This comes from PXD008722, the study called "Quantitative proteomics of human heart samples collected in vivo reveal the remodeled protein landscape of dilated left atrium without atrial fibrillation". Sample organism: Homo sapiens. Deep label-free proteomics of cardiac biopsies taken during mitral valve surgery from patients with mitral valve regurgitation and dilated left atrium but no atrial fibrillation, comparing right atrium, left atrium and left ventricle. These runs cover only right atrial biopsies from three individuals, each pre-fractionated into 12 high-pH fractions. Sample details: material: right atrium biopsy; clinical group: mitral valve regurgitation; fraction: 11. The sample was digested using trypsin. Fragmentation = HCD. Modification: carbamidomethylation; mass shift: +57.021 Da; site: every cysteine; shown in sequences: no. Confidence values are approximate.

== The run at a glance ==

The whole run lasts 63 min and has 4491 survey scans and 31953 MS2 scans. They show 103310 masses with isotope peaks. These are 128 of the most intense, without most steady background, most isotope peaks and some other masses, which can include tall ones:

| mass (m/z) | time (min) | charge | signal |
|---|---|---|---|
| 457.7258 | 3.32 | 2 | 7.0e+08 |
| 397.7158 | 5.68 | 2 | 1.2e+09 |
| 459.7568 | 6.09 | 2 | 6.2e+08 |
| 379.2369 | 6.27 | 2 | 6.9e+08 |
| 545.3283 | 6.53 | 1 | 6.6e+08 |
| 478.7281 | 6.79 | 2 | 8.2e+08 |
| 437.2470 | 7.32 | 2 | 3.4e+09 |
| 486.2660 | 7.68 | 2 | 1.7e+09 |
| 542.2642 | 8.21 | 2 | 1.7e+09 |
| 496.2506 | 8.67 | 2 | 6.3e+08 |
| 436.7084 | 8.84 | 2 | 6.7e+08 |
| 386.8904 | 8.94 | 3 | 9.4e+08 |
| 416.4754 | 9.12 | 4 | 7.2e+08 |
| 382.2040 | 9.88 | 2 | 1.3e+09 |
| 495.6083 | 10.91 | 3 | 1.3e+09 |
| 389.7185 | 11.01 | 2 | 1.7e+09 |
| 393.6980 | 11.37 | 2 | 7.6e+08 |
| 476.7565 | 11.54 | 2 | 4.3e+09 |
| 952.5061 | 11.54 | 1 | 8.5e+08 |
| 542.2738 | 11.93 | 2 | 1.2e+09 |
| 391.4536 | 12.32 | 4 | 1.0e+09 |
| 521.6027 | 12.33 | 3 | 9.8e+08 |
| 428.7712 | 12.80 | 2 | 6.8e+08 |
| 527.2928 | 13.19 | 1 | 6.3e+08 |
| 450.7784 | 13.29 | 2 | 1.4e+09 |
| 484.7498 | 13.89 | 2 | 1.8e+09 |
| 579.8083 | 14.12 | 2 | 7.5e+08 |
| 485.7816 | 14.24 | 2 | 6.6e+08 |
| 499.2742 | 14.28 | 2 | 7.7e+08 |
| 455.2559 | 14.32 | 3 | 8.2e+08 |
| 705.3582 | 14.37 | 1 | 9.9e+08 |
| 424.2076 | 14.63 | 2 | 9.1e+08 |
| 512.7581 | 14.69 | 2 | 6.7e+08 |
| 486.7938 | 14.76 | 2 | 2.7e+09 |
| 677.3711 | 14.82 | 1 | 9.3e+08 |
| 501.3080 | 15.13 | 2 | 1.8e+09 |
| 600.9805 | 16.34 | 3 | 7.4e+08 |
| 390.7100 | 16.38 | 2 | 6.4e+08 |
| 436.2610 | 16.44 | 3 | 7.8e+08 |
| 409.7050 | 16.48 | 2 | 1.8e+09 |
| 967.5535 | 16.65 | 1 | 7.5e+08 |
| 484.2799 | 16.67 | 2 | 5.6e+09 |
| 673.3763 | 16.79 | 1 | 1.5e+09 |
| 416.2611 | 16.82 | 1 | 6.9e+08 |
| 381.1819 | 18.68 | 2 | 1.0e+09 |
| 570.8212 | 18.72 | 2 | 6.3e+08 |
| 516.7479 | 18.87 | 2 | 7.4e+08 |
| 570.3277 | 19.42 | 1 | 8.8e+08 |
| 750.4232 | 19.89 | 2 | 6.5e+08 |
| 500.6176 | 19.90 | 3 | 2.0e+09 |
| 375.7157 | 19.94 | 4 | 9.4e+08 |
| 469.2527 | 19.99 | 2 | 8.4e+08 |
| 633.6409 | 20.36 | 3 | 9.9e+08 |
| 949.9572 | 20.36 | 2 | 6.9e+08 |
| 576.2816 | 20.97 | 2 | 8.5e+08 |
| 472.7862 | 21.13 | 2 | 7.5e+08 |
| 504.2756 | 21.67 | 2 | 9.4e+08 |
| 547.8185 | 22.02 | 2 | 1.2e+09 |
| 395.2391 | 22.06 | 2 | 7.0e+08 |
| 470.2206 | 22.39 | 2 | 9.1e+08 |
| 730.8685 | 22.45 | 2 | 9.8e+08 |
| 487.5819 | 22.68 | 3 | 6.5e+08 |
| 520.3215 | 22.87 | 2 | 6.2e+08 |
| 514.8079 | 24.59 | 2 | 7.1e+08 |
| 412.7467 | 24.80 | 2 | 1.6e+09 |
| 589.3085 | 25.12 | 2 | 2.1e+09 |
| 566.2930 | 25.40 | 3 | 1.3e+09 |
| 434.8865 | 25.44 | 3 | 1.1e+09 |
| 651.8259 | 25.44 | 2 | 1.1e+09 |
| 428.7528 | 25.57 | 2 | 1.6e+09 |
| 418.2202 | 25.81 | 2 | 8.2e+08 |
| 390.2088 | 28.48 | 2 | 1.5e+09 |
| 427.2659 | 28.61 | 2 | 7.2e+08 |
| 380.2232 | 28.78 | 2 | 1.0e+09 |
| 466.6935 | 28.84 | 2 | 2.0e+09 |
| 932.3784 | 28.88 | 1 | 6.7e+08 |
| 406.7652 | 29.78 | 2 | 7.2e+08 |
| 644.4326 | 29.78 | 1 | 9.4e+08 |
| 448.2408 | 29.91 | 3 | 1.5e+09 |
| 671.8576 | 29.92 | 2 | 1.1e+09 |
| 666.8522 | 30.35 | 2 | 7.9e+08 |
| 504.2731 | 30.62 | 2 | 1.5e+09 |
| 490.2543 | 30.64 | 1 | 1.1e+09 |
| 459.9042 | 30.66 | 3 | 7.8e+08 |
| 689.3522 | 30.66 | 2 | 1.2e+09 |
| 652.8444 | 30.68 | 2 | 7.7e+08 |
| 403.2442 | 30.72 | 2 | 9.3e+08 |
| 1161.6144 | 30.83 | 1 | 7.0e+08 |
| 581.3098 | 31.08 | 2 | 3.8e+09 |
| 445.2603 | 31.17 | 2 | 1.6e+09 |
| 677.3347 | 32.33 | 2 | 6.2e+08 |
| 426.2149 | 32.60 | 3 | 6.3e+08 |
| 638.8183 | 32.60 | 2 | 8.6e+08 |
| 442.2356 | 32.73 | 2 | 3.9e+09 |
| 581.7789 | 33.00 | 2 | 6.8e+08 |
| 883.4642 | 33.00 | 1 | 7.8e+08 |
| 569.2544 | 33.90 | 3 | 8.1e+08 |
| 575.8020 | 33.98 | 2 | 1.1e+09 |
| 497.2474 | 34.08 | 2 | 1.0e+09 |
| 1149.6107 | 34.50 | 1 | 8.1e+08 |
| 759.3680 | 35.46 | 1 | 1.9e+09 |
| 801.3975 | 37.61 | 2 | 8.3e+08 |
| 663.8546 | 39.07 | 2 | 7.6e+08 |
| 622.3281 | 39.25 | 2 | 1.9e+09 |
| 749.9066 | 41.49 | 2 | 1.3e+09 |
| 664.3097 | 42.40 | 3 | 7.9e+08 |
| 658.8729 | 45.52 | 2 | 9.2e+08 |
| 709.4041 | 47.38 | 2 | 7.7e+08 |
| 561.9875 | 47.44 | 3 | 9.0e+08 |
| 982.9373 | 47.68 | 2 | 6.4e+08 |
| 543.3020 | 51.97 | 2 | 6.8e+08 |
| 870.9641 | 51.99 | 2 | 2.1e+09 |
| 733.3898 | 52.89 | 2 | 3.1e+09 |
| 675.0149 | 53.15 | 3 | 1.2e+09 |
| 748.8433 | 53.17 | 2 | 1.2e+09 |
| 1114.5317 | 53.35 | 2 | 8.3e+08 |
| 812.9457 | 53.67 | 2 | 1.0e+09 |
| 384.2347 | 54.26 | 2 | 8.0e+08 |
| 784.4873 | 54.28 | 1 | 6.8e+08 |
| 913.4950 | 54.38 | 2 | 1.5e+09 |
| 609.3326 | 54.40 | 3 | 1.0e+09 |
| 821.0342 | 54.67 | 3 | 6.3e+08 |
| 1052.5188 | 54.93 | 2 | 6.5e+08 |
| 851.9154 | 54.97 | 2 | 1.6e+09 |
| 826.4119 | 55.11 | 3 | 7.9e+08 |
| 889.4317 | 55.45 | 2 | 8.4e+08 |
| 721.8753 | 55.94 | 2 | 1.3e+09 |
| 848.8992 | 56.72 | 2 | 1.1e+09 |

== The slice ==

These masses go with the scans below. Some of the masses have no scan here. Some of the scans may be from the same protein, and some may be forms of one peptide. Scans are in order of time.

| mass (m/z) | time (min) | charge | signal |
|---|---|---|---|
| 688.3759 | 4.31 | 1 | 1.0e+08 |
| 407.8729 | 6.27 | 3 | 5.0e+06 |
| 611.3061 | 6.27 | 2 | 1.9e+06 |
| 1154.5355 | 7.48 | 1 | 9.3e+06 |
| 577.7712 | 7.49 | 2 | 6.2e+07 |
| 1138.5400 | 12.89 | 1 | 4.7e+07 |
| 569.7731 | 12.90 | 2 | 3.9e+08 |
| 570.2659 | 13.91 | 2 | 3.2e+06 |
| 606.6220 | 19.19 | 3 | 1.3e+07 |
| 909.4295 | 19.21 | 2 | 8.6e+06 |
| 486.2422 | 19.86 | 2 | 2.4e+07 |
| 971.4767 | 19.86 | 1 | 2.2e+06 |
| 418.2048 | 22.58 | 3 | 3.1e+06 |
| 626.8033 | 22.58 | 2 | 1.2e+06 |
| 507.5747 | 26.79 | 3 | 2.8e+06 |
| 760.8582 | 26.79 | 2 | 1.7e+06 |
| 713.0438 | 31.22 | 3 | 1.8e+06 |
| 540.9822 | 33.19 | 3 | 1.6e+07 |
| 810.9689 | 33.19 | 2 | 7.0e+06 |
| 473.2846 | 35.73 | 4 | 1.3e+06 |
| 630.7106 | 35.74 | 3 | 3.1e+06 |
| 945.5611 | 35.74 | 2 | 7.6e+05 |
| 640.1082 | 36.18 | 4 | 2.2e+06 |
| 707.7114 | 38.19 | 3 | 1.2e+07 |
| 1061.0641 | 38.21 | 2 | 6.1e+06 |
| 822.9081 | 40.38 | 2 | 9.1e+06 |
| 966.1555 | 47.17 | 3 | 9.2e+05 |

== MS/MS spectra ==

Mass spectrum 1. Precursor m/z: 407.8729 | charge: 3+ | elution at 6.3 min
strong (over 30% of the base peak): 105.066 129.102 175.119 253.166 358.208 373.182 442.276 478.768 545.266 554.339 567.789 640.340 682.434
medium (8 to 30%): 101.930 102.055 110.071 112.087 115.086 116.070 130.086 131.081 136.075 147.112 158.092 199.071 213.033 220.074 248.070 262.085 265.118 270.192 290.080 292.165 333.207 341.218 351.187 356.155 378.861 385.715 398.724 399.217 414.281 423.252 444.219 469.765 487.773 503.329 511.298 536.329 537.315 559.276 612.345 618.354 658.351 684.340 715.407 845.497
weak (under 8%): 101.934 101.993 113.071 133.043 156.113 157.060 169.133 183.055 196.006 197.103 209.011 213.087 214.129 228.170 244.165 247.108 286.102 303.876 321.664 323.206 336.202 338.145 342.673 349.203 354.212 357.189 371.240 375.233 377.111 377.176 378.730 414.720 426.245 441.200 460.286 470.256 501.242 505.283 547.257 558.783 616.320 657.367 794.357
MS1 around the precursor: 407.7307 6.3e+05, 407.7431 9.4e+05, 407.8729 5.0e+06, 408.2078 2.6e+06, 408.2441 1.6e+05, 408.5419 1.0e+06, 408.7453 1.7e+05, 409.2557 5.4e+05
Fragment assignments: 147.112 y1, 244.165 y2, 341.218 y3, 554.339 y5, 682.434 y6, 845.497 y7, 423.252 y7 2+, 487.773 y8 2+, 567.789 y9 2+, 378.861 y9 3+, 248.070 b2, 377.111 b3, 441.200 b7 2+, 129.102 y1-H2O, 130.086 y1-NH3, 323.206 y3-H2O, 537.315 y5-NH3, 333.207 y6-NH3 2+, 478.768 y8-H2O 2+, 558.783 y9-H2O 2+, 559.276 y9-NH3 2+, 220.074 a2, 505.283 int YKGR, 102.055 Imm-E, 112.087 Imm-R-NH3, 133.043 Imm-C(cam), 136.075 Imm-Y
Rank 1: SCEYKGRPPK
Confidence: 99%
Source protein: Isoform LMW of Kininogen-1 (KNG1, P01042-2) (or a close relative)

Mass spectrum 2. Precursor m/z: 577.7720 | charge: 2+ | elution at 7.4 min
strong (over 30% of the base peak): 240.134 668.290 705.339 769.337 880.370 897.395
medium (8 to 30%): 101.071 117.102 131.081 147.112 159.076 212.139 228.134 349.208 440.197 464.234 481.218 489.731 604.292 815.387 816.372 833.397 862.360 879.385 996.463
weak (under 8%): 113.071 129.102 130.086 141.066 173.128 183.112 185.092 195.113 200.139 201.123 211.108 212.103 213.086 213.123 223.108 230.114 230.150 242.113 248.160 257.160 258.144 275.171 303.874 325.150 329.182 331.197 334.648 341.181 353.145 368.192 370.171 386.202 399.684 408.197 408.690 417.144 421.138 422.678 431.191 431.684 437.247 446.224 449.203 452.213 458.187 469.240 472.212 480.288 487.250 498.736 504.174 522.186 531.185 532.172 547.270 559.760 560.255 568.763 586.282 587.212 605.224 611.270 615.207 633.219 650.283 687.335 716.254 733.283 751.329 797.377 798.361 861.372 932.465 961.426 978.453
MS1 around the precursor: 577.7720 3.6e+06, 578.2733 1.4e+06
Fragment assignments: 147.112 y1, 248.160 y2, 349.208 y3, 464.234 y4, 611.270 y5, 668.290 y6, 334.648 y6 2+, 769.337 y7, 897.395 y8, 449.203 y8 2+, 996.463 y9, 498.736 y9 2+, 159.076 b2, 258.144 b3, 386.202 b4, 487.250 b5, 129.102 y1-H2O, 130.086 y1-NH3, 331.197 y3-H2O, 446.224 y4-H2O, 547.270 y5-CH4SO, 604.292 y6-CH4SO, 650.283 y6-H2O, 705.339 y7-CH4SO, 751.329 y7-H2O, 833.397 y8-CH4SO, 879.385 y8-H2O, 880.370 y8-NH3, 440.197 y8-H2O 2+, 932.465 y9-CH4SO, 978.453 y9-H2O, 489.731 y9-H2O 2+, 141.066 b2-H2O, 240.134 b3-H2O, 368.192 b4-H2O, 469.240 b5-H2O, 131.081 a2, 230.150 a3, 568.763 precursor-H2O 2+, 173.128 int TV-CO, 183.112 int TV-H2O, 200.139 int VQ-CO, 201.123 int TV, 212.103 int QT-H2O, 228.134 int VQ, 230.114 int QT, 329.182 int TVQ, 421.138 int TGM(+15.99)D, 101.071 Imm-Q
Rank 1: GTVQTGM(+15.99)DTTK
Confidence: 99%
Source protein: Perilipin-4 (PLIN4, Q96Q06)

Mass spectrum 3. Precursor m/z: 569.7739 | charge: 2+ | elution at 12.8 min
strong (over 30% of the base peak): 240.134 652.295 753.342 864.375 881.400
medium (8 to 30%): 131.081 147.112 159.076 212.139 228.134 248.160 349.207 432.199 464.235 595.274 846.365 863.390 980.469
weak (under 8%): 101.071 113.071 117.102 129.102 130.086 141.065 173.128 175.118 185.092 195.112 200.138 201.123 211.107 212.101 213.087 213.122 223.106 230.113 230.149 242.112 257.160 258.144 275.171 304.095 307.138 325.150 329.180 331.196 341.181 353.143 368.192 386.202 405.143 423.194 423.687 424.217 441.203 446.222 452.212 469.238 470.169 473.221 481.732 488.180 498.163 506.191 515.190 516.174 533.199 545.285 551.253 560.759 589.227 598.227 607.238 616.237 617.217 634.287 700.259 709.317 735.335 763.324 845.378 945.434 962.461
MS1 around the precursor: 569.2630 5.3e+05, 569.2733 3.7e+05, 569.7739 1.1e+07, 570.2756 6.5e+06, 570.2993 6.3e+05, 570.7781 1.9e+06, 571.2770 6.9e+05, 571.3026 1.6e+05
Compared with scan 2, this peptide measures about 16.00 Da lighter. Shared peaks include scan 2's b2, b3, b4, y1, y2, y3 and y4. Shifted by that mass, divided by the ion's charge: scan 2's y5 to 595.274, y6 to 652.295, y7 to 753.342, y8 to 881.400, y8 2+ to 441.203.
Fragment assignments: 147.112 y1, 248.160 y2, 349.207 y3, 464.235 y4, 595.274 y5, 652.295 y6, 753.342 y7, 881.400 y8, 441.203 y8 2+, 980.469 y9, 159.076 b2, 258.144 b3, 386.202 b4, 129.102 y1-H2O, 130.086 y1-NH3, 331.196 y3-H2O, 446.222 y4-H2O, 634.287 y6-H2O, 735.335 y7-H2O, 863.390 y8-H2O, 864.375 y8-NH3, 432.199 y8-H2O 2+, 962.461 y9-H2O, 481.732 y9-H2O 2+, 141.065 b2-H2O, 240.134 b3-H2O, 368.192 b4-H2O, 469.238 b5-H2O, 131.081 a2, 230.149 a3, 173.128 int TV-CO, 200.138 int VQ-CO, 201.123 int TV, 212.101 int QT-H2O, 228.134 int VQ, 230.113 int QT, 304.095 int GMD, 329.180 int TVQ, 405.143 int TGMD, 101.071 Imm-Q
Rank 1: GTVQTGMDTTK
Confidence: 99%
Source protein: Perilipin-4 (PLIN4, Q96Q06)

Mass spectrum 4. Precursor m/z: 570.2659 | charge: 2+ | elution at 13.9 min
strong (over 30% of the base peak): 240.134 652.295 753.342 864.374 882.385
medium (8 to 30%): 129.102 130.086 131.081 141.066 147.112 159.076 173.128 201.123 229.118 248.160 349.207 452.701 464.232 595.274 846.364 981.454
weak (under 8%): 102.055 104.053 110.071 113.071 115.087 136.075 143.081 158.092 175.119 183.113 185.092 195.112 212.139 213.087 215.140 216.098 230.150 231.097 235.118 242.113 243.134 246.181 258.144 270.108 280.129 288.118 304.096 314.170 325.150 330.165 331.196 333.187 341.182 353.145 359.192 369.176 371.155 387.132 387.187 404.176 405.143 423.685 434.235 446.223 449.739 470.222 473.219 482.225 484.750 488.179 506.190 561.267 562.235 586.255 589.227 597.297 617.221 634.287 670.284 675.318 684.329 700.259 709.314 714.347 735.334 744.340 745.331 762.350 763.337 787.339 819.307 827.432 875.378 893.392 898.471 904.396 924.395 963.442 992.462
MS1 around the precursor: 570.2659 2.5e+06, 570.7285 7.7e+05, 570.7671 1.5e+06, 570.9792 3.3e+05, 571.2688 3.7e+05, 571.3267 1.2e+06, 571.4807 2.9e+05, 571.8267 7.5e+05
Compared with scan 3, this peptide measures about 0.98 Da heavier. The peaks in common include that scan's b3, y1, y2, y3, y4, y5, y6 and y7. Shifted by that mass: that scan's b4 to 387.187, y8 to 882.385, y9 to 981.454.
Fragment assignments: 147.112 y1, 248.160 y2, 349.207 y3, 464.232 y4, 595.274 y5, 652.295 y6, 753.342 y7, 882.385 y8, 981.454 y9, 159.076 b2, 258.144 b3, 387.187 b4, 129.102 y1-H2O, 130.086 y1-NH3, 331.196 y3-H2O, 446.223 y4-H2O, 634.287 y6-H2O, 735.334 y7-H2O, 864.374 y8-H2O, 963.442 y9-H2O, 482.225 y9-H2O 2+, 141.066 b2-H2O, 240.134 b3-H2O, 369.176 b4-H2O, 470.222 b5-H2O, 131.081 a2, 230.150 a3, 359.192 a4, 173.128 int TV-CO, 183.113 int TV-H2O, 201.123 int TV, 213.087 int Q(+0.98)T-H2O, 229.118 int VQ(+0.98), 231.097 int Q(+0.98)T, 270.108 int Q(+0.98)TG-H2O, 288.118 int Q(+0.98)TG, 304.096 int GMD, 330.165 int TVQ(+0.98), 405.143 int TGMD, 104.053 Imm-M
Rank 1: GTVQ(+0.98)TGMDTTK
Confidence: 99%
Source protein: Perilipin-4 (PLIN4, Q96Q06)

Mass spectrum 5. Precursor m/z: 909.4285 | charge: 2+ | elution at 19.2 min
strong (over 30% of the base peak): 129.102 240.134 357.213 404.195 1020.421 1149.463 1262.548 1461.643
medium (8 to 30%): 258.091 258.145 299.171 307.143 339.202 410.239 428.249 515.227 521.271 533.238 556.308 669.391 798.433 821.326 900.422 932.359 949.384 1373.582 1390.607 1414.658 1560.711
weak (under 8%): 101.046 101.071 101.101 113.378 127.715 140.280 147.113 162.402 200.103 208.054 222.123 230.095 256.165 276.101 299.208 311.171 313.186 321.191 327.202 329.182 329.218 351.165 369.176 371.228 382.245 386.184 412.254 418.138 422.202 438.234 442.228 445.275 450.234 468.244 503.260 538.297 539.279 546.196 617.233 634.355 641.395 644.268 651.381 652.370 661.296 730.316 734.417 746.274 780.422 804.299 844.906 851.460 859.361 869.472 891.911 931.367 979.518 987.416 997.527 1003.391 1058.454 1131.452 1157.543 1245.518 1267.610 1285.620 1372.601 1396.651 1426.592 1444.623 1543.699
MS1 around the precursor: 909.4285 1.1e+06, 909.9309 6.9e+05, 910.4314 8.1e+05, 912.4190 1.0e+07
Fragment assignments: 147.113 y1, 307.143 y2, 404.195 y3, 533.238 y4, 661.296 y5, 821.326 y6, 949.384 y7, 1020.421 y8, 1149.463 y9, 1262.548 y10, 1390.607 y11, 1461.643 y12, 1560.711 y13, 844.906 y14 2+, 258.145 b2, 357.213 b3, 428.249 b4, 556.308 b5, 669.391 b6, 798.433 b7, 869.472 b8, 997.527 b9, 1285.620 b11, 1414.658 b12, 129.102 y1-H2O, 386.184 y3-H2O, 515.227 y4-H2O, 644.268 y5-NH3, 804.299 y6-NH3, 931.367 y7-H2O, 932.359 y7-NH3, 1003.391 y8-NH3, 1131.452 y9-H2O, 1245.518 y10-NH3, 1372.601 y11-H2O, 1373.582 y11-NH3, 1444.623 y12-NH3, 240.134 b2-H2O, 339.202 b3-H2O, 410.239 b4-H2O, 538.297 b5-H2O, 539.279 b5-NH3, 651.381 b6-H2O, 652.370 b6-NH3, 780.422 b7-H2O, 851.460 b8-H2O, 979.518 b9-H2O, 1267.610 b11-H2O, 1396.651 b12-H2O, 329.218 a3, 641.395 a6, 900.422 precursor-H2O 2+, 200.103 int AQ, 230.095 int PC-CO, 258.091 int PC, 299.171 int VAQ, 299.208 int KVA, 313.186 int AQL, 412.254 int VAQL, 418.138 int CQE, 442.228 int AQLE, 546.196 int QCQE, 101.071 Imm-Q
Rank 1: EKVAQLEAQCQEPCK
Confidence: 99%
Source protein: Fibrinogen gamma chain (FGG, P02679)

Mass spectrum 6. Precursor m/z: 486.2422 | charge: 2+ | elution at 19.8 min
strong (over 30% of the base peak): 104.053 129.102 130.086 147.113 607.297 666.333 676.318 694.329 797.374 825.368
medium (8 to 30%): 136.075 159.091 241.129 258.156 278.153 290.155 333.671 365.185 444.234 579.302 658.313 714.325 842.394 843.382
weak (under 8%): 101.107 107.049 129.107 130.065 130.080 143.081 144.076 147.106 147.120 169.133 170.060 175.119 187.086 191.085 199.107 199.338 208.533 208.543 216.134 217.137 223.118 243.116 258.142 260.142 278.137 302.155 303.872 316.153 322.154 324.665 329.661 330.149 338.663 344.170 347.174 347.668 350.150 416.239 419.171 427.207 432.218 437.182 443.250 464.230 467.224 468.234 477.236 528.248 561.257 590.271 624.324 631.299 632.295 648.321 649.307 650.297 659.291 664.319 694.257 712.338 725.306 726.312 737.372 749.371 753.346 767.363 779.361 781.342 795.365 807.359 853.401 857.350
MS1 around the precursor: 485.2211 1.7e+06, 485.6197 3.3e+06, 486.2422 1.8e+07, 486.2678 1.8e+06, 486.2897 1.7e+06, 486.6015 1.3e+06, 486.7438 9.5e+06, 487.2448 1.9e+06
Fragment assignments: 147.113 y1, 278.153 y2, 365.185 y3, 528.248 y4, 714.325 y5, 258.156 b2, 444.234 b3, 607.297 b4, 694.329 b5, 347.668 b5 2+, 825.368 b6, 129.102 y1-H2O, 130.086 y1-NH3, 260.142 y2-H2O, 347.174 y3-H2O, 853.401 y6-NH3, 241.129 b2-NH3, 427.207 b3-NH3, 590.271 b4-NH3, 676.318 b5-H2O, 338.663 b5-H2O 2+, 807.359 b6-H2O, 416.239 a3, 579.302 a4, 666.333 a5, 797.374 a6, 477.236 precursor-H2O 2+, 322.154 int WY-CO, 350.150 int WY, 419.171 int WYS-H2O, 437.182 int WYS, 101.107 Imm-K, 104.053 Imm-M, 136.075 Imm-Y, 159.091 Imm-W
Rank 1: TRWYSMK
Confidence: 99%
Source protein: Fibrinogen gamma chain (FGG, P02679)

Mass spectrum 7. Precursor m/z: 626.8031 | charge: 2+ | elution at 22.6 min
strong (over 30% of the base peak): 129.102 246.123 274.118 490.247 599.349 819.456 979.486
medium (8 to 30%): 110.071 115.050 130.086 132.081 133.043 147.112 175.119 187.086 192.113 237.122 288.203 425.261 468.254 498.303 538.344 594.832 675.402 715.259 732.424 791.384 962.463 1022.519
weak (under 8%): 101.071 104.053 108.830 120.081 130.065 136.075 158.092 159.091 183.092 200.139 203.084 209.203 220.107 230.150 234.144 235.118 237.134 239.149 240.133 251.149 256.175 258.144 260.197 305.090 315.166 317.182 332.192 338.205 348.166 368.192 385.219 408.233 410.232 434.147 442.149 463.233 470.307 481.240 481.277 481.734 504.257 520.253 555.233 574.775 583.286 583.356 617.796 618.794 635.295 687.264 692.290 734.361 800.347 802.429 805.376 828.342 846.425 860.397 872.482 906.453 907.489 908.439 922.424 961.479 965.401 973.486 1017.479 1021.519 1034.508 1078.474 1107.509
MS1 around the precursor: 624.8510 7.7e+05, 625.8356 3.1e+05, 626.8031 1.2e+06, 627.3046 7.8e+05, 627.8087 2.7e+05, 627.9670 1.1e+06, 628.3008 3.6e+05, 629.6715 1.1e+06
Fragment assignments: 175.119 y1, 288.203 y2, 425.261 y3, 538.344 y4, 675.402 y5, 338.205 y5 2+, 732.424 y6, 819.456 y7, 410.232 y7 2+, 979.486 y8, 490.247 y8 2+, 583.286 y9 2+, 274.118 b2, 434.147 b3, 715.259 b6, 828.342 b7, 965.401 b8, 158.092 y1-NH3, 408.233 y3-NH3, 802.429 y7-NH3, 961.479 y8-H2O, 962.463 y8-NH3, 481.240 y8-H2O 2+, 481.734 y8-NH3 2+, 574.775 y9-NH3 2+, 246.123 a2, 687.264 a6, 800.347 a7, 617.796 precursor-H2O 2+, 251.149 int HL, 305.090 int CSG, 442.149 int CSGH, 110.071 Imm-H, 133.043 Imm-C(cam), 159.091 Imm-W
Rank 1: SWCSGHLHLR
Confidence: 99%
Source protein: Patatin-like phospholipase domain-containing protein 6 (PNPLA6, Q8IY17)

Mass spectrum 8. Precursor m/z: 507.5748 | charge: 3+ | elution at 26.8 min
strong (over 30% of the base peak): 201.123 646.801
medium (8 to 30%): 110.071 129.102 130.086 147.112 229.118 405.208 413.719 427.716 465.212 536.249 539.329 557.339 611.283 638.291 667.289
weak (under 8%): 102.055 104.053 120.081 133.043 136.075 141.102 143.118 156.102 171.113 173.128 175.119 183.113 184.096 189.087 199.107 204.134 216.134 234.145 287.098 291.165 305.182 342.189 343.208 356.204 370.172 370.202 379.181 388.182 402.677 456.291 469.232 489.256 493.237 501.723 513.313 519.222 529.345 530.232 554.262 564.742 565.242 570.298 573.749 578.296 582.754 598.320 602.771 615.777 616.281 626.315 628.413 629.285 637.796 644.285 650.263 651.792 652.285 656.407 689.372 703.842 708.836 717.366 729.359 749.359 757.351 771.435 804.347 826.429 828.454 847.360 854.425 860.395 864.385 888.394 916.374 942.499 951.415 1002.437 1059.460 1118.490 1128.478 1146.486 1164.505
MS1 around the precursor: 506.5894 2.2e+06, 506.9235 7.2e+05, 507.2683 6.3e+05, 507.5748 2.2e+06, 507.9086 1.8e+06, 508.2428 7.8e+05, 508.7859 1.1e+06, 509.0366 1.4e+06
Fragment assignments: 147.112 y1, 234.145 y2, 291.165 y3, 405.208 y4, 536.249 y5, 667.289 y6, 804.347 y7, 402.677 y7 2+, 951.415 y8, 554.262 y9 2+, 611.283 y10 2+, 646.801 y11 2+, 469.232 y12 3+, 229.118 b2, 570.298 b5, 717.366 b6, 854.425 b7, 427.716 b7 2+, 493.237 b8 2+, 615.777 b10 2+, 644.285 b11 2+, 129.102 y1-H2O, 130.086 y1-NH3, 216.134 y2-H2O, 388.182 y4-NH3, 519.222 y5-NH3, 650.263 y6-NH3, 602.771 y10-NH3 2+, 637.796 y11-H2O 2+, 638.291 y11-NH3 2+, 201.123 a2, 689.372 a6, 826.429 a7, 342.189 int ANR, 489.256 int ANRF, 104.053 Imm-M, 110.071 Imm-H, 120.081 Imm-F, 616.281 b10 2+ isotope
Rank 1: DIANRFHMMNGSK
Confidence: 99%
Source protein: Isoleucine--tRNA ligase, mitochondrial (IARS2, Q9NSE4)

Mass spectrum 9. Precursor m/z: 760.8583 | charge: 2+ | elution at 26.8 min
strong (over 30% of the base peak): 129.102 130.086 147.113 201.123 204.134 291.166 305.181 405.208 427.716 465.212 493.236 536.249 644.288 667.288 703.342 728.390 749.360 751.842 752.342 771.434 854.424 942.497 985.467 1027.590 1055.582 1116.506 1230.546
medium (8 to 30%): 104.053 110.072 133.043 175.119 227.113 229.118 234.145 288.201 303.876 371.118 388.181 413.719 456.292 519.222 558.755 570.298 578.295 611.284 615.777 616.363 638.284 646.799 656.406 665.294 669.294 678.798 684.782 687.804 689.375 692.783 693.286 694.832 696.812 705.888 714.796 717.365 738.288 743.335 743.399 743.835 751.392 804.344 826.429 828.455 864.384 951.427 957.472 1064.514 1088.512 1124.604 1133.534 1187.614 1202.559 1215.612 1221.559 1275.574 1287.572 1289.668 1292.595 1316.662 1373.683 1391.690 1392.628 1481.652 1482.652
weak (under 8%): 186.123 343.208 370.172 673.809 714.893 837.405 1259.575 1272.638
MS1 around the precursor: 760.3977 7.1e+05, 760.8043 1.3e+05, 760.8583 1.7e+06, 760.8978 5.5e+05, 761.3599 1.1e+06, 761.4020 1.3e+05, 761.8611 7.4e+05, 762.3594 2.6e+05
The same neutral mass as scan 8, in a different charge state and at about the same time. Shared peaks include that scan's y2, y3, y4, y5, y6, y7, y10 2+ and y11 2+.
Fragment assignments: 147.113 y1, 234.145 y2, 291.166 y3, 405.208 y4, 536.249 y5, 667.288 y6, 804.344 y7, 1221.559 y10, 611.284 y10 2+, 1292.595 y11, 646.799 y11 2+, 703.342 y12 2+, 229.118 b2, 570.298 b5, 717.365 b6, 854.424 b7, 427.716 b7 2+, 985.467 b8, 493.236 b8 2+, 1116.506 b9, 558.755 b9 2+, 1230.546 b10, 615.777 b10 2+, 1287.572 b11, 644.288 b11 2+, 687.804 b12 2+, 129.102 y1-H2O, 130.086 y1-NH3, 388.181 y4-NH3, 519.222 y5-NH3, 1275.574 y11-NH3, 638.284 y11-NH3 2+, 694.832 y12-NH3 2+, 837.405 b7-NH3, 678.798 b12-H2O 2+, 201.123 a2, 689.375 a6, 826.429 a7, 957.472 a8, 1088.512 a9, 1202.559 a10, 1259.575 a11, 752.342 precursor-NH3 2+, 104.053 Imm-M, 110.072 Imm-H
Rank 1: DIANRFHMMNGSK
Confidence: 99%
Source protein: Isoleucine--tRNA ligase, mitochondrial (IARS2, Q9NSE4)

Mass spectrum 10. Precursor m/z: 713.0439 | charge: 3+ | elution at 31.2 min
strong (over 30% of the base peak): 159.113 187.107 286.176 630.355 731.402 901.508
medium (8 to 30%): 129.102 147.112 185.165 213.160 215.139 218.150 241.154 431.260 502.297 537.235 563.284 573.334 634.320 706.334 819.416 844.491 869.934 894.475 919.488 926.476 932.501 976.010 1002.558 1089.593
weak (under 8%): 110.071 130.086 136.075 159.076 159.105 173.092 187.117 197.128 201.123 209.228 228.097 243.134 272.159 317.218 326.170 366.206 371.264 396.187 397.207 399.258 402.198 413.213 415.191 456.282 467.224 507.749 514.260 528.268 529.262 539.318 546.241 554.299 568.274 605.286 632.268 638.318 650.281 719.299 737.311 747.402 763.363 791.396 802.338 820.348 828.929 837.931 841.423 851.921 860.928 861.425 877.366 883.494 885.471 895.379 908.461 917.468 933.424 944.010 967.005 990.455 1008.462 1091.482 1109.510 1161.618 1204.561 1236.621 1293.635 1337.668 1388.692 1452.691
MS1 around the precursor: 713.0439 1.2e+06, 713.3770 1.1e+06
Fragment assignments: 147.112 y1, 218.150 y2, 317.218 y3, 159.113 y3 2+, 431.260 y4, 502.297 y5, 573.334 y6, 630.355 y7, 731.402 y8, 366.206 y8 2+, 844.491 y9, 1002.558 y11, 1089.593 y12, 1337.668 y14, 1452.691 y15, 841.423 y17 2+, 869.934 y18 2+, 926.476 y19 2+, 976.010 y20 2+, 187.107 b2, 286.176 b3, 399.258 b4, 456.282 b5, 1236.621 b12, 1293.635 b13, 129.102 y1-H2O, 130.086 y1-NH3, 201.123 y2-NH3, 1388.692 y15-CH4SO, 837.931 y18-CH4SO 2+, 860.928 y18-H2O 2+, 861.425 y18-NH3 2+, 894.475 y19-CH4SO 2+, 917.468 y19-H2O 2+, 944.010 y20-CH4SO 2+, 967.005 y20-H2O 2+, 539.318 b6-H2O, 883.494 b9-H2O, 638.318 b13-H2O 2+, 371.264 a4, 159.076 int GT, 185.165 int VI-CO, 197.128 int LT-H2O, 213.160 int VI, 215.139 int LT, 272.159 int IGT, 402.198 int GTKD
Rank 1: SVVIGTKDTM(+15.99)STGLTGAANVAK
Confidence: 99%
Source protein: Perilipin-4 (PLIN4, Q96Q06)

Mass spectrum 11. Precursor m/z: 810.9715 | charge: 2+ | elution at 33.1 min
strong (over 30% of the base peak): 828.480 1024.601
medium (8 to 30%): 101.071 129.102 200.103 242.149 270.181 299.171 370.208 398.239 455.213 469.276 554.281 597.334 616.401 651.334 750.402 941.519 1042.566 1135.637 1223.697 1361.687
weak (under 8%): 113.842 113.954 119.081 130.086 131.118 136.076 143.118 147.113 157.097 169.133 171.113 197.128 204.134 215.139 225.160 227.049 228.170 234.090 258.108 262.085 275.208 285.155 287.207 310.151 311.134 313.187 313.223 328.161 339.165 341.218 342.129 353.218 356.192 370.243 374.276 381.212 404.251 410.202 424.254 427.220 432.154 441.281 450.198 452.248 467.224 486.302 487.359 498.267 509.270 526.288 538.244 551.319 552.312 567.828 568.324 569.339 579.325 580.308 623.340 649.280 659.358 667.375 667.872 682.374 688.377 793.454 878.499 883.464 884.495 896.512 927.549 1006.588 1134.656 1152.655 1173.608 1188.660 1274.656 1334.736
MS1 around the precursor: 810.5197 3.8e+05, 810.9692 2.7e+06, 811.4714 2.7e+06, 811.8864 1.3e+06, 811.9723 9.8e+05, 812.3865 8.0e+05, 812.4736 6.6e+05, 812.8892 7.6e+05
Fragment assignments: 147.113 y1, 275.208 y2, 374.276 y3, 487.359 y4, 616.401 y5, 828.480 y7, 927.549 y8, 1024.601 y9, 1152.655 y10, 1223.697 y11, 157.097 b2, 270.181 b3, 398.239 b4, 469.276 b5, 597.334 b6, 793.454 b8, 130.086 y1-NH3, 1006.588 y9-H2O, 1134.656 y10-H2O, 1135.637 y10-NH3, 567.828 y10-H2O 2+, 568.324 y10-NH3 2+, 1334.736 y12-NH3, 667.375 y12-H2O 2+, 667.872 y12-NH3 2+, 381.212 b4-NH3, 452.248 b5-NH3, 579.325 b6-H2O, 580.308 b6-NH3, 129.102 a2, 370.243 a4, 441.281 a5, 569.339 a6, 143.118 int GL-CO, 169.133 int PV-CO, 171.113 int GL, 197.128 int PV, 200.103 int QA, 228.170 int VK, 242.149 int LQ, 299.171 int GLQ, 313.187 int LQA, 328.161 int QAQ, 342.129 int PDE, 370.208 int GLQA, 455.213 int PDEI, 554.281 int PDEIV, 651.334 int PVPDEI, 682.374 int PDEIVK, 101.071 Imm-Q
Rank 1: VGLQAQPVPDEIVKK
Confidence: 99%
Source protein: Ankyrin-3 (ANK3, Q12955)
Likely co-fragmented peptide: TCSTMTGPVHFTVGK (2+, m/z 811.89): 204.134 y2, 262.085 b2, 404.251 y4, 551.319 y5, 688.377 y6, 884.495 y8, 941.519 y9, 1042.566 y10, 1173.608 y11, 1274.656 y12, 1361.687 y13

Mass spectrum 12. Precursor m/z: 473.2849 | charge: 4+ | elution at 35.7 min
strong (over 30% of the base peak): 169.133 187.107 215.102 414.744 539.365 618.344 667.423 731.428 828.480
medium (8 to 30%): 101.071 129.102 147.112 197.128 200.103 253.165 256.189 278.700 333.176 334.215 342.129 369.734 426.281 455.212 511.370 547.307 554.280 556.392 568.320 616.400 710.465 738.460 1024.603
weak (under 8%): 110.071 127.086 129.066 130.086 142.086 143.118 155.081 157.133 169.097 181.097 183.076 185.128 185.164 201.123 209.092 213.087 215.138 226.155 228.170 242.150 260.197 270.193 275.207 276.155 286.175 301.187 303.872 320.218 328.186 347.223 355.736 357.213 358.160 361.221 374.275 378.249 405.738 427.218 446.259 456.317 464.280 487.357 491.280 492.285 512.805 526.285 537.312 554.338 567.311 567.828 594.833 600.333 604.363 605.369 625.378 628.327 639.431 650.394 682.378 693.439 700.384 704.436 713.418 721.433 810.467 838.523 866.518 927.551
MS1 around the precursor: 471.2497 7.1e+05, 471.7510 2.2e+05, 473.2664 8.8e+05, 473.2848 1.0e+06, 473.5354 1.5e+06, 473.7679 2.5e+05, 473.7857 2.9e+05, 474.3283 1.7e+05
Against scan 11, the neutral mass is about 269.18 Da heavier. Shared peaks include that scan's y1, y2, y3, y4, y5, y7, y8 and y9. Shifted by that mass: that scan's b2 to 426.281 (b4 here), b3 to 539.365 (b5 here), b4 to 667.423 (b6 here), b5 to 738.460 (b7 here), b6 to 866.518 (b8 here).
Fragment assignments: 147.112 y1, 275.207 y2, 374.275 y3, 487.357 y4, 616.400 y5, 731.428 y6, 828.480 y7, 414.744 y7 2+, 927.551 y8, 464.280 y8 2+, 1024.603 y9, 512.805 y9 2+, 270.193 b2, 426.281 b4, 539.365 b5, 667.423 b6, 334.215 b6 2+, 738.460 b7, 369.734 b7 2+, 866.518 b8, 129.102 y1-H2O, 130.086 y1-NH3, 713.418 y6-H2O, 357.213 y6-H2O 2+, 810.467 y7-H2O, 405.738 y7-H2O 2+, 567.828 y10-H2O 2+, 568.320 y10-NH3 2+, 253.165 b2-NH3, 127.086 b2-NH3 2+, 650.394 b6-NH3, 721.433 b7-NH3, 361.221 b7-NH3 2+, 511.370 a5, 639.431 a6, 710.465 a7, 838.523 a8, 169.133 int PV-CO, 197.128 int PV, 200.103 int QA, 213.087 int PD, 228.170 int VK, 242.150 int LQ, 342.129 int PDE, 358.160 int DEI, 455.212 int PDEI, 554.280 int PDEIV, 682.378 int PDEIVK, 101.071 Imm-Q
Rank 1: IRVGLQAQPVPDEIVKK
Confidence: 99%
Source protein: Ankyrin-3 (ANK3, Q12955)

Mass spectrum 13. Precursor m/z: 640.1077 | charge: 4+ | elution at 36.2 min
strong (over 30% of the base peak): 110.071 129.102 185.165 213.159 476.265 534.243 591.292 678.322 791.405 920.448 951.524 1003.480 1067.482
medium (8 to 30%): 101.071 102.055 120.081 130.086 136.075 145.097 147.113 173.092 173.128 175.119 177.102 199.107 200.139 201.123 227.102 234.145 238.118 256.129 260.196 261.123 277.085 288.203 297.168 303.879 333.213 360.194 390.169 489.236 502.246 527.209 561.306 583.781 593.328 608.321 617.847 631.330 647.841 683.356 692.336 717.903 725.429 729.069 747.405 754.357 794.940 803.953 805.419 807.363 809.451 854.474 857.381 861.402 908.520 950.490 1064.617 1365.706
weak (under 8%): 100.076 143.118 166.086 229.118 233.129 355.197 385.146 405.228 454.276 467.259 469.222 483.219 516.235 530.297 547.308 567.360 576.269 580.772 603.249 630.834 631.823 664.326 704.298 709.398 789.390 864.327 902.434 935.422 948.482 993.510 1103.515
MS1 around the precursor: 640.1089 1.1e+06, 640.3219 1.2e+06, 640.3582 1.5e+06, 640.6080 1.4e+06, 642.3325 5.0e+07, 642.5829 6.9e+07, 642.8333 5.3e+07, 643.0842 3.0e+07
Fragment assignments: 147.113 y1, 260.196 y2, 454.276 y4, 567.360 y5, 725.429 y7, 854.474 y8, 951.524 y9, 476.265 y9 2+, 1064.617 y10, 729.069 y20 3+, 173.092 b2, 591.292 b11 2+, 647.841 b12 2+, 1365.706 b13, 683.356 b13 2+, 747.405 b14 2+, 803.953 b15 2+, 129.102 y1-H2O, 130.086 y1-NH3, 467.259 y9-H2O 2+, 256.129 b3-H2O, 355.197 b4-H2O, 794.940 b15-H2O 2+, 145.097 a2, 102.055 Imm-E, 110.071 Imm-H
Rank 1: ATTVHAVRDTELAKLPEGTLGHIK
Confidence: 99%
Source protein: Patatin-like phospholipase domain-containing protein 6 (PNPLA6, Q8IY17)
Likely co-fragmented peptide: LVM(+15.99)ELSGEMVR (2+, m/z 640.32): 175.119 y1, 213.159 b2, 360.194 b3, 405.228 y3, 489.236 b4, 678.322 y6, 791.405 y7, 920.448 y8, 1067.482 y9

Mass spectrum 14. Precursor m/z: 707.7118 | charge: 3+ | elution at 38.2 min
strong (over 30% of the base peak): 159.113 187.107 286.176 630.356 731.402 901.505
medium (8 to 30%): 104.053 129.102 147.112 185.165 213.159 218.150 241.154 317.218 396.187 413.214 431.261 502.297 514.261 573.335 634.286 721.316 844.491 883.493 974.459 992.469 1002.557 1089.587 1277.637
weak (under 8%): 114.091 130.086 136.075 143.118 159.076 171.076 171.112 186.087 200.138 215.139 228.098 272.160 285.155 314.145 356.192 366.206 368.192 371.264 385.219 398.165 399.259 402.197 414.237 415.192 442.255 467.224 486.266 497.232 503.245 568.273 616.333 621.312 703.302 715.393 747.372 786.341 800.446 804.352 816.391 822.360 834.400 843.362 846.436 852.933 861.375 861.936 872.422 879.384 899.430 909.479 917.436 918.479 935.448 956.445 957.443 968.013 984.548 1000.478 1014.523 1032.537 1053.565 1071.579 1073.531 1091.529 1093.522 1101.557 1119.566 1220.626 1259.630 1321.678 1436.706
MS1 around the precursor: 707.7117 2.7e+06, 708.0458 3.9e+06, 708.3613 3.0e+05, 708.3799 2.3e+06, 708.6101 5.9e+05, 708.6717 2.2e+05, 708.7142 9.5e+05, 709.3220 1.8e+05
Against scan 10, the neutral mass is about 16.00 Da lighter. The peaks in common include that scan's y5, y6, y7, y8, y8 2+, y9, y11 and y12. Shifted by that mass, divided by the ion's charge: scan 10's b12 to 1220.626, b13 to 1277.637, y14 to 1321.678, y15 to 1436.706, y18 2+ to 861.936.
Fragment assignments: 147.112 y1, 218.150 y2, 317.218 y3, 159.113 y3 2+, 431.261 y4, 502.297 y5, 573.335 y6, 630.356 y7, 731.402 y8, 366.206 y8 2+, 844.491 y9, 1002.557 y11, 1089.587 y12, 1321.678 y14, 1436.706 y15, 861.936 y18 2+, 918.479 y19 2+, 968.013 y20 2+, 187.107 b2, 286.176 b3, 399.259 b4, 800.446 b8, 901.505 b9, 1032.537 b10, 1119.566 b11, 1220.626 b12, 1277.637 b13, 129.102 y1-H2O, 130.086 y1-NH3, 200.138 y2-H2O, 414.237 y4-NH3, 984.548 y11-H2O, 1071.579 y12-H2O, 852.933 y18-H2O 2+, 909.479 y19-H2O 2+, 883.493 b9-H2O, 1014.523 b10-H2O, 1101.557 b11-H2O, 1259.630 b13-H2O, 371.264 a4, 143.118 int IG-CO, 159.076 int GT, 171.112 int IG, 185.165 int VI-CO, 186.087 int AN, 213.159 int VI, 215.139 int LT, 272.160 int IGT, 285.155 int ANV, 314.145 int GAAN, 356.192 int AANV, 402.197 int GTKD, 104.053 Imm-M
Rank 1: SVVIGTKDTMSTGLTGAANVAK
Confidence: 99%
Source protein: Perilipin-4 (PLIN4, Q96Q06)

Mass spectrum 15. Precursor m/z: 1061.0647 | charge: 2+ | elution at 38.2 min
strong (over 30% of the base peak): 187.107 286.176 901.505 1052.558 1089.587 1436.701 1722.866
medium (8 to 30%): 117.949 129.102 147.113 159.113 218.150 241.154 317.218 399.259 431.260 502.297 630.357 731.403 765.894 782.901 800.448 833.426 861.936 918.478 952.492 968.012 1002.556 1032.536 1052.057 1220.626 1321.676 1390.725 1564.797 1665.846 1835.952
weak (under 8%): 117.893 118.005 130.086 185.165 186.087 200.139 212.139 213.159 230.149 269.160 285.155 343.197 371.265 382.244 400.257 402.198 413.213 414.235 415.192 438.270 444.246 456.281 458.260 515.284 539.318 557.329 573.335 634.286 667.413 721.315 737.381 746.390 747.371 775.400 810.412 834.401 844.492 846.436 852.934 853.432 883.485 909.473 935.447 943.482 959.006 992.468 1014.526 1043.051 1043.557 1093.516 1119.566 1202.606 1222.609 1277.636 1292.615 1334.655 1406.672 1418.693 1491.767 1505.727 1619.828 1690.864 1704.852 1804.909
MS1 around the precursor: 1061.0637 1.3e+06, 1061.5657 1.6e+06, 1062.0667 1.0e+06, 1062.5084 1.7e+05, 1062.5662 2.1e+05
The same neutral mass as scan 14, in a different charge state and at about the same time. The peaks in common include scan 14's y9, y11, y12, y14, y15, y18 2+, y19 2+ and y20 2+.
Fragment assignments: 147.113 y1, 218.150 y2, 317.218 y3, 431.260 y4, 502.297 y5, 573.335 y6, 630.357 y7, 731.403 y8, 844.492 y9, 1002.556 y11, 1089.587 y12, 1321.676 y14, 1436.701 y15, 1564.797 y16, 782.901 y16 2+, 1665.846 y17, 833.426 y17 2+, 1722.866 y18, 861.936 y18 2+, 1835.952 y19, 918.478 y19 2+, 968.012 y20 2+, 187.107 b2, 286.176 b3, 399.259 b4, 456.281 b5, 557.329 b6, 800.448 b8, 901.505 b9, 1032.536 b10, 1119.566 b11, 1220.626 b12, 1277.636 b13, 1390.725 b14, 1491.767 b15, 746.390 b15 2+, 1619.828 b17, 810.412 b17 2+, 1690.864 b18, 1804.909 b19, 952.492 b20 2+, 129.102 y1-H2O, 130.086 y1-NH3, 200.139 y2-H2O, 414.235 y4-NH3, 1418.693 y15-H2O, 1704.852 y18-H2O, 852.934 y18-H2O 2+, 853.432 y18-NH3 2+, 909.473 y19-H2O 2+, 959.006 y20-H2O 2+, 438.270 b5-H2O, 539.318 b6-H2O, 667.413 b7-H2O, 883.485 b9-H2O, 1014.526 b10-H2O, 1202.606 b12-H2O, 737.381 b15-H2O 2+, 765.894 b16-H2O 2+, 943.482 b20-H2O 2+, 159.113 a2, 371.265 a4, 1052.057 precursor-H2O 2+, 1052.558 precursor-NH3 2+, 185.165 int VI-CO, 186.087 int AN, 212.139 int TK-H2O, 213.159 int VI, 230.149 int TK, 285.155 int ANV, 343.197 int LTGA, 400.257 int IGTK, 402.198 int GTKD
Rank 1: SVVIGTKDTMSTGLTGAANVAK
Confidence: 99%
Source protein: Perilipin-4 (PLIN4, Q96Q06)

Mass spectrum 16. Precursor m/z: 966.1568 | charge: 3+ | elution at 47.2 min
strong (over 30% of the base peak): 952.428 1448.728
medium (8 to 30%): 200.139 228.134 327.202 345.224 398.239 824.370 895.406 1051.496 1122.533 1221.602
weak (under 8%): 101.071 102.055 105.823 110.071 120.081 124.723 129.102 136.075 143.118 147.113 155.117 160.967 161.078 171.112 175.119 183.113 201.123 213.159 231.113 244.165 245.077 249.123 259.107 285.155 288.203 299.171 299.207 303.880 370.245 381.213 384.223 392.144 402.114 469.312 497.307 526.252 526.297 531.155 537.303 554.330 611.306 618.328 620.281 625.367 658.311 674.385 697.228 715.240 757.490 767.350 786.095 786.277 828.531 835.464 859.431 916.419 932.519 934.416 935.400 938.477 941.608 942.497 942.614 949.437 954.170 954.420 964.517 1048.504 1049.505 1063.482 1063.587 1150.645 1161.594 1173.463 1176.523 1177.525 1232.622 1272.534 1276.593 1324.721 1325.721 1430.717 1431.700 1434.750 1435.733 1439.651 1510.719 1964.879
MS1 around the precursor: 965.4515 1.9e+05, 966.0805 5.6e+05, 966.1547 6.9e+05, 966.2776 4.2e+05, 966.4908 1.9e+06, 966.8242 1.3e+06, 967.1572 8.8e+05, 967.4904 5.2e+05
Fragment assignments: 175.119 y1, 1051.496 y8, 526.252 y8 2+, 1122.533 y9, 1221.602 y10, 611.306 y10 2+, 1161.594 y20 2+, 201.123 b2, 183.113 b2-H2O, 381.213 b4-H2O, 101.071 Imm-Q, 102.055 Imm-E
Rank 1: LSTPSSLSSSQEILKDVAEMKEDLMR with an M+2 precursor
Confidence: 90%
Source protein: Ankyrin-3 (ANK3, Q12955)

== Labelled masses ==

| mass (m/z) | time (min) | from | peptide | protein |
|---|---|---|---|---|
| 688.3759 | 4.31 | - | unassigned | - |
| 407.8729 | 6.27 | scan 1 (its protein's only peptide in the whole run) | SCEYKGRPPK | KNG1 (or a close relative) (rests on one peptide) |
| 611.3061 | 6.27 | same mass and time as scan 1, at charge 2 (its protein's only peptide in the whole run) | SCEYKGRPPK | KNG1 (or a close relative) (rests on one peptide) |
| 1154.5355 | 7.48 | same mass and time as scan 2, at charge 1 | GTVQTGM(+15.99)DTTK | PLIN4 |
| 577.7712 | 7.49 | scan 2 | GTVQTGM(+15.99)DTTK | PLIN4 |
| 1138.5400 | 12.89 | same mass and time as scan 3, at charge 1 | GTVQTGMDTTK | PLIN4 |
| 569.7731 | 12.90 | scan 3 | GTVQTGMDTTK | PLIN4 |
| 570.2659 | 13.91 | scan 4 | GTVQ(+0.98)TGMDTTK | PLIN4 |
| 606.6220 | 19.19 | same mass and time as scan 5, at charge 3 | EKVAQLEAQCQEPCK | FGG |
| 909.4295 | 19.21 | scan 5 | EKVAQLEAQCQEPCK | FGG |
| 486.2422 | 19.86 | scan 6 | TRWYSMK | FGG |
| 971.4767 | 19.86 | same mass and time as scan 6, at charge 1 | TRWYSMK | FGG |
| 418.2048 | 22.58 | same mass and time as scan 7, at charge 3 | SWCSGHLHLR | PNPLA6 |
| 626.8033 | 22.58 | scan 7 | SWCSGHLHLR | PNPLA6 |
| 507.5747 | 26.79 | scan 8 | DIANRFHMMNGSK | IARS2 |
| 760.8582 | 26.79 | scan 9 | DIANRFHMMNGSK | IARS2 |
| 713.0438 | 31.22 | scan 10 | SVVIGTKDTM(+15.99)STGLTGAANVAK | PLIN4 |
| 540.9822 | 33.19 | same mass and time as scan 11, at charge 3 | VGLQAQPVPDEIVKK | ANK3 |
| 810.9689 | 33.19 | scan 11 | VGLQAQPVPDEIVKK | ANK3 |
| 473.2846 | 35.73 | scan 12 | IRVGLQAQPVPDEIVKK | ANK3 |
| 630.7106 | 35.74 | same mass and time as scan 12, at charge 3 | IRVGLQAQPVPDEIVKK | ANK3 |
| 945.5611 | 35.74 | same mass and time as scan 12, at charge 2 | IRVGLQAQPVPDEIVKK | ANK3 |
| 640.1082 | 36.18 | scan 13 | ATTVHAVRDTELAKLPEGTLGHIK | PNPLA6 |
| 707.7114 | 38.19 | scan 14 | SVVIGTKDTMSTGLTGAANVAK | PLIN4 |
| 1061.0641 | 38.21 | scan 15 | SVVIGTKDTMSTGLTGAANVAK | PLIN4 |
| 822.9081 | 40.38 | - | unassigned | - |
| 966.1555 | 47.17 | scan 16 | LSTPSSLSSSQEILKDVAEMKEDLMR with an M+2 precursor | ANK3 |

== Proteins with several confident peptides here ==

- Scans 2, 3, 4, 10, 14 and 15: 2 peptides of Perilipin-4 (PLIN4, Q96Q06). These scans cover residues 559-580 and 614-624 of its 1371 residues.
- Scans 5 and 6: 2 peptides of Fibrinogen gamma chain (FGG, P02679). These scans cover residues 152-166 and 400-406 of its 453 residues.
- Scans 7 and 13: 2 peptides of Patatin-like phospholipase domain-containing protein 6 (PNPLA6, Q8IY17). These scans cover residues 709-732 and 926-935 of its 1375 residues.
- Scans 11, 12 and 16: 3 peptides of Ankyrin-3 (ANK3, Q12955). These scans cover residues 1175-1191 and 1889-1914 of its 4377 residues.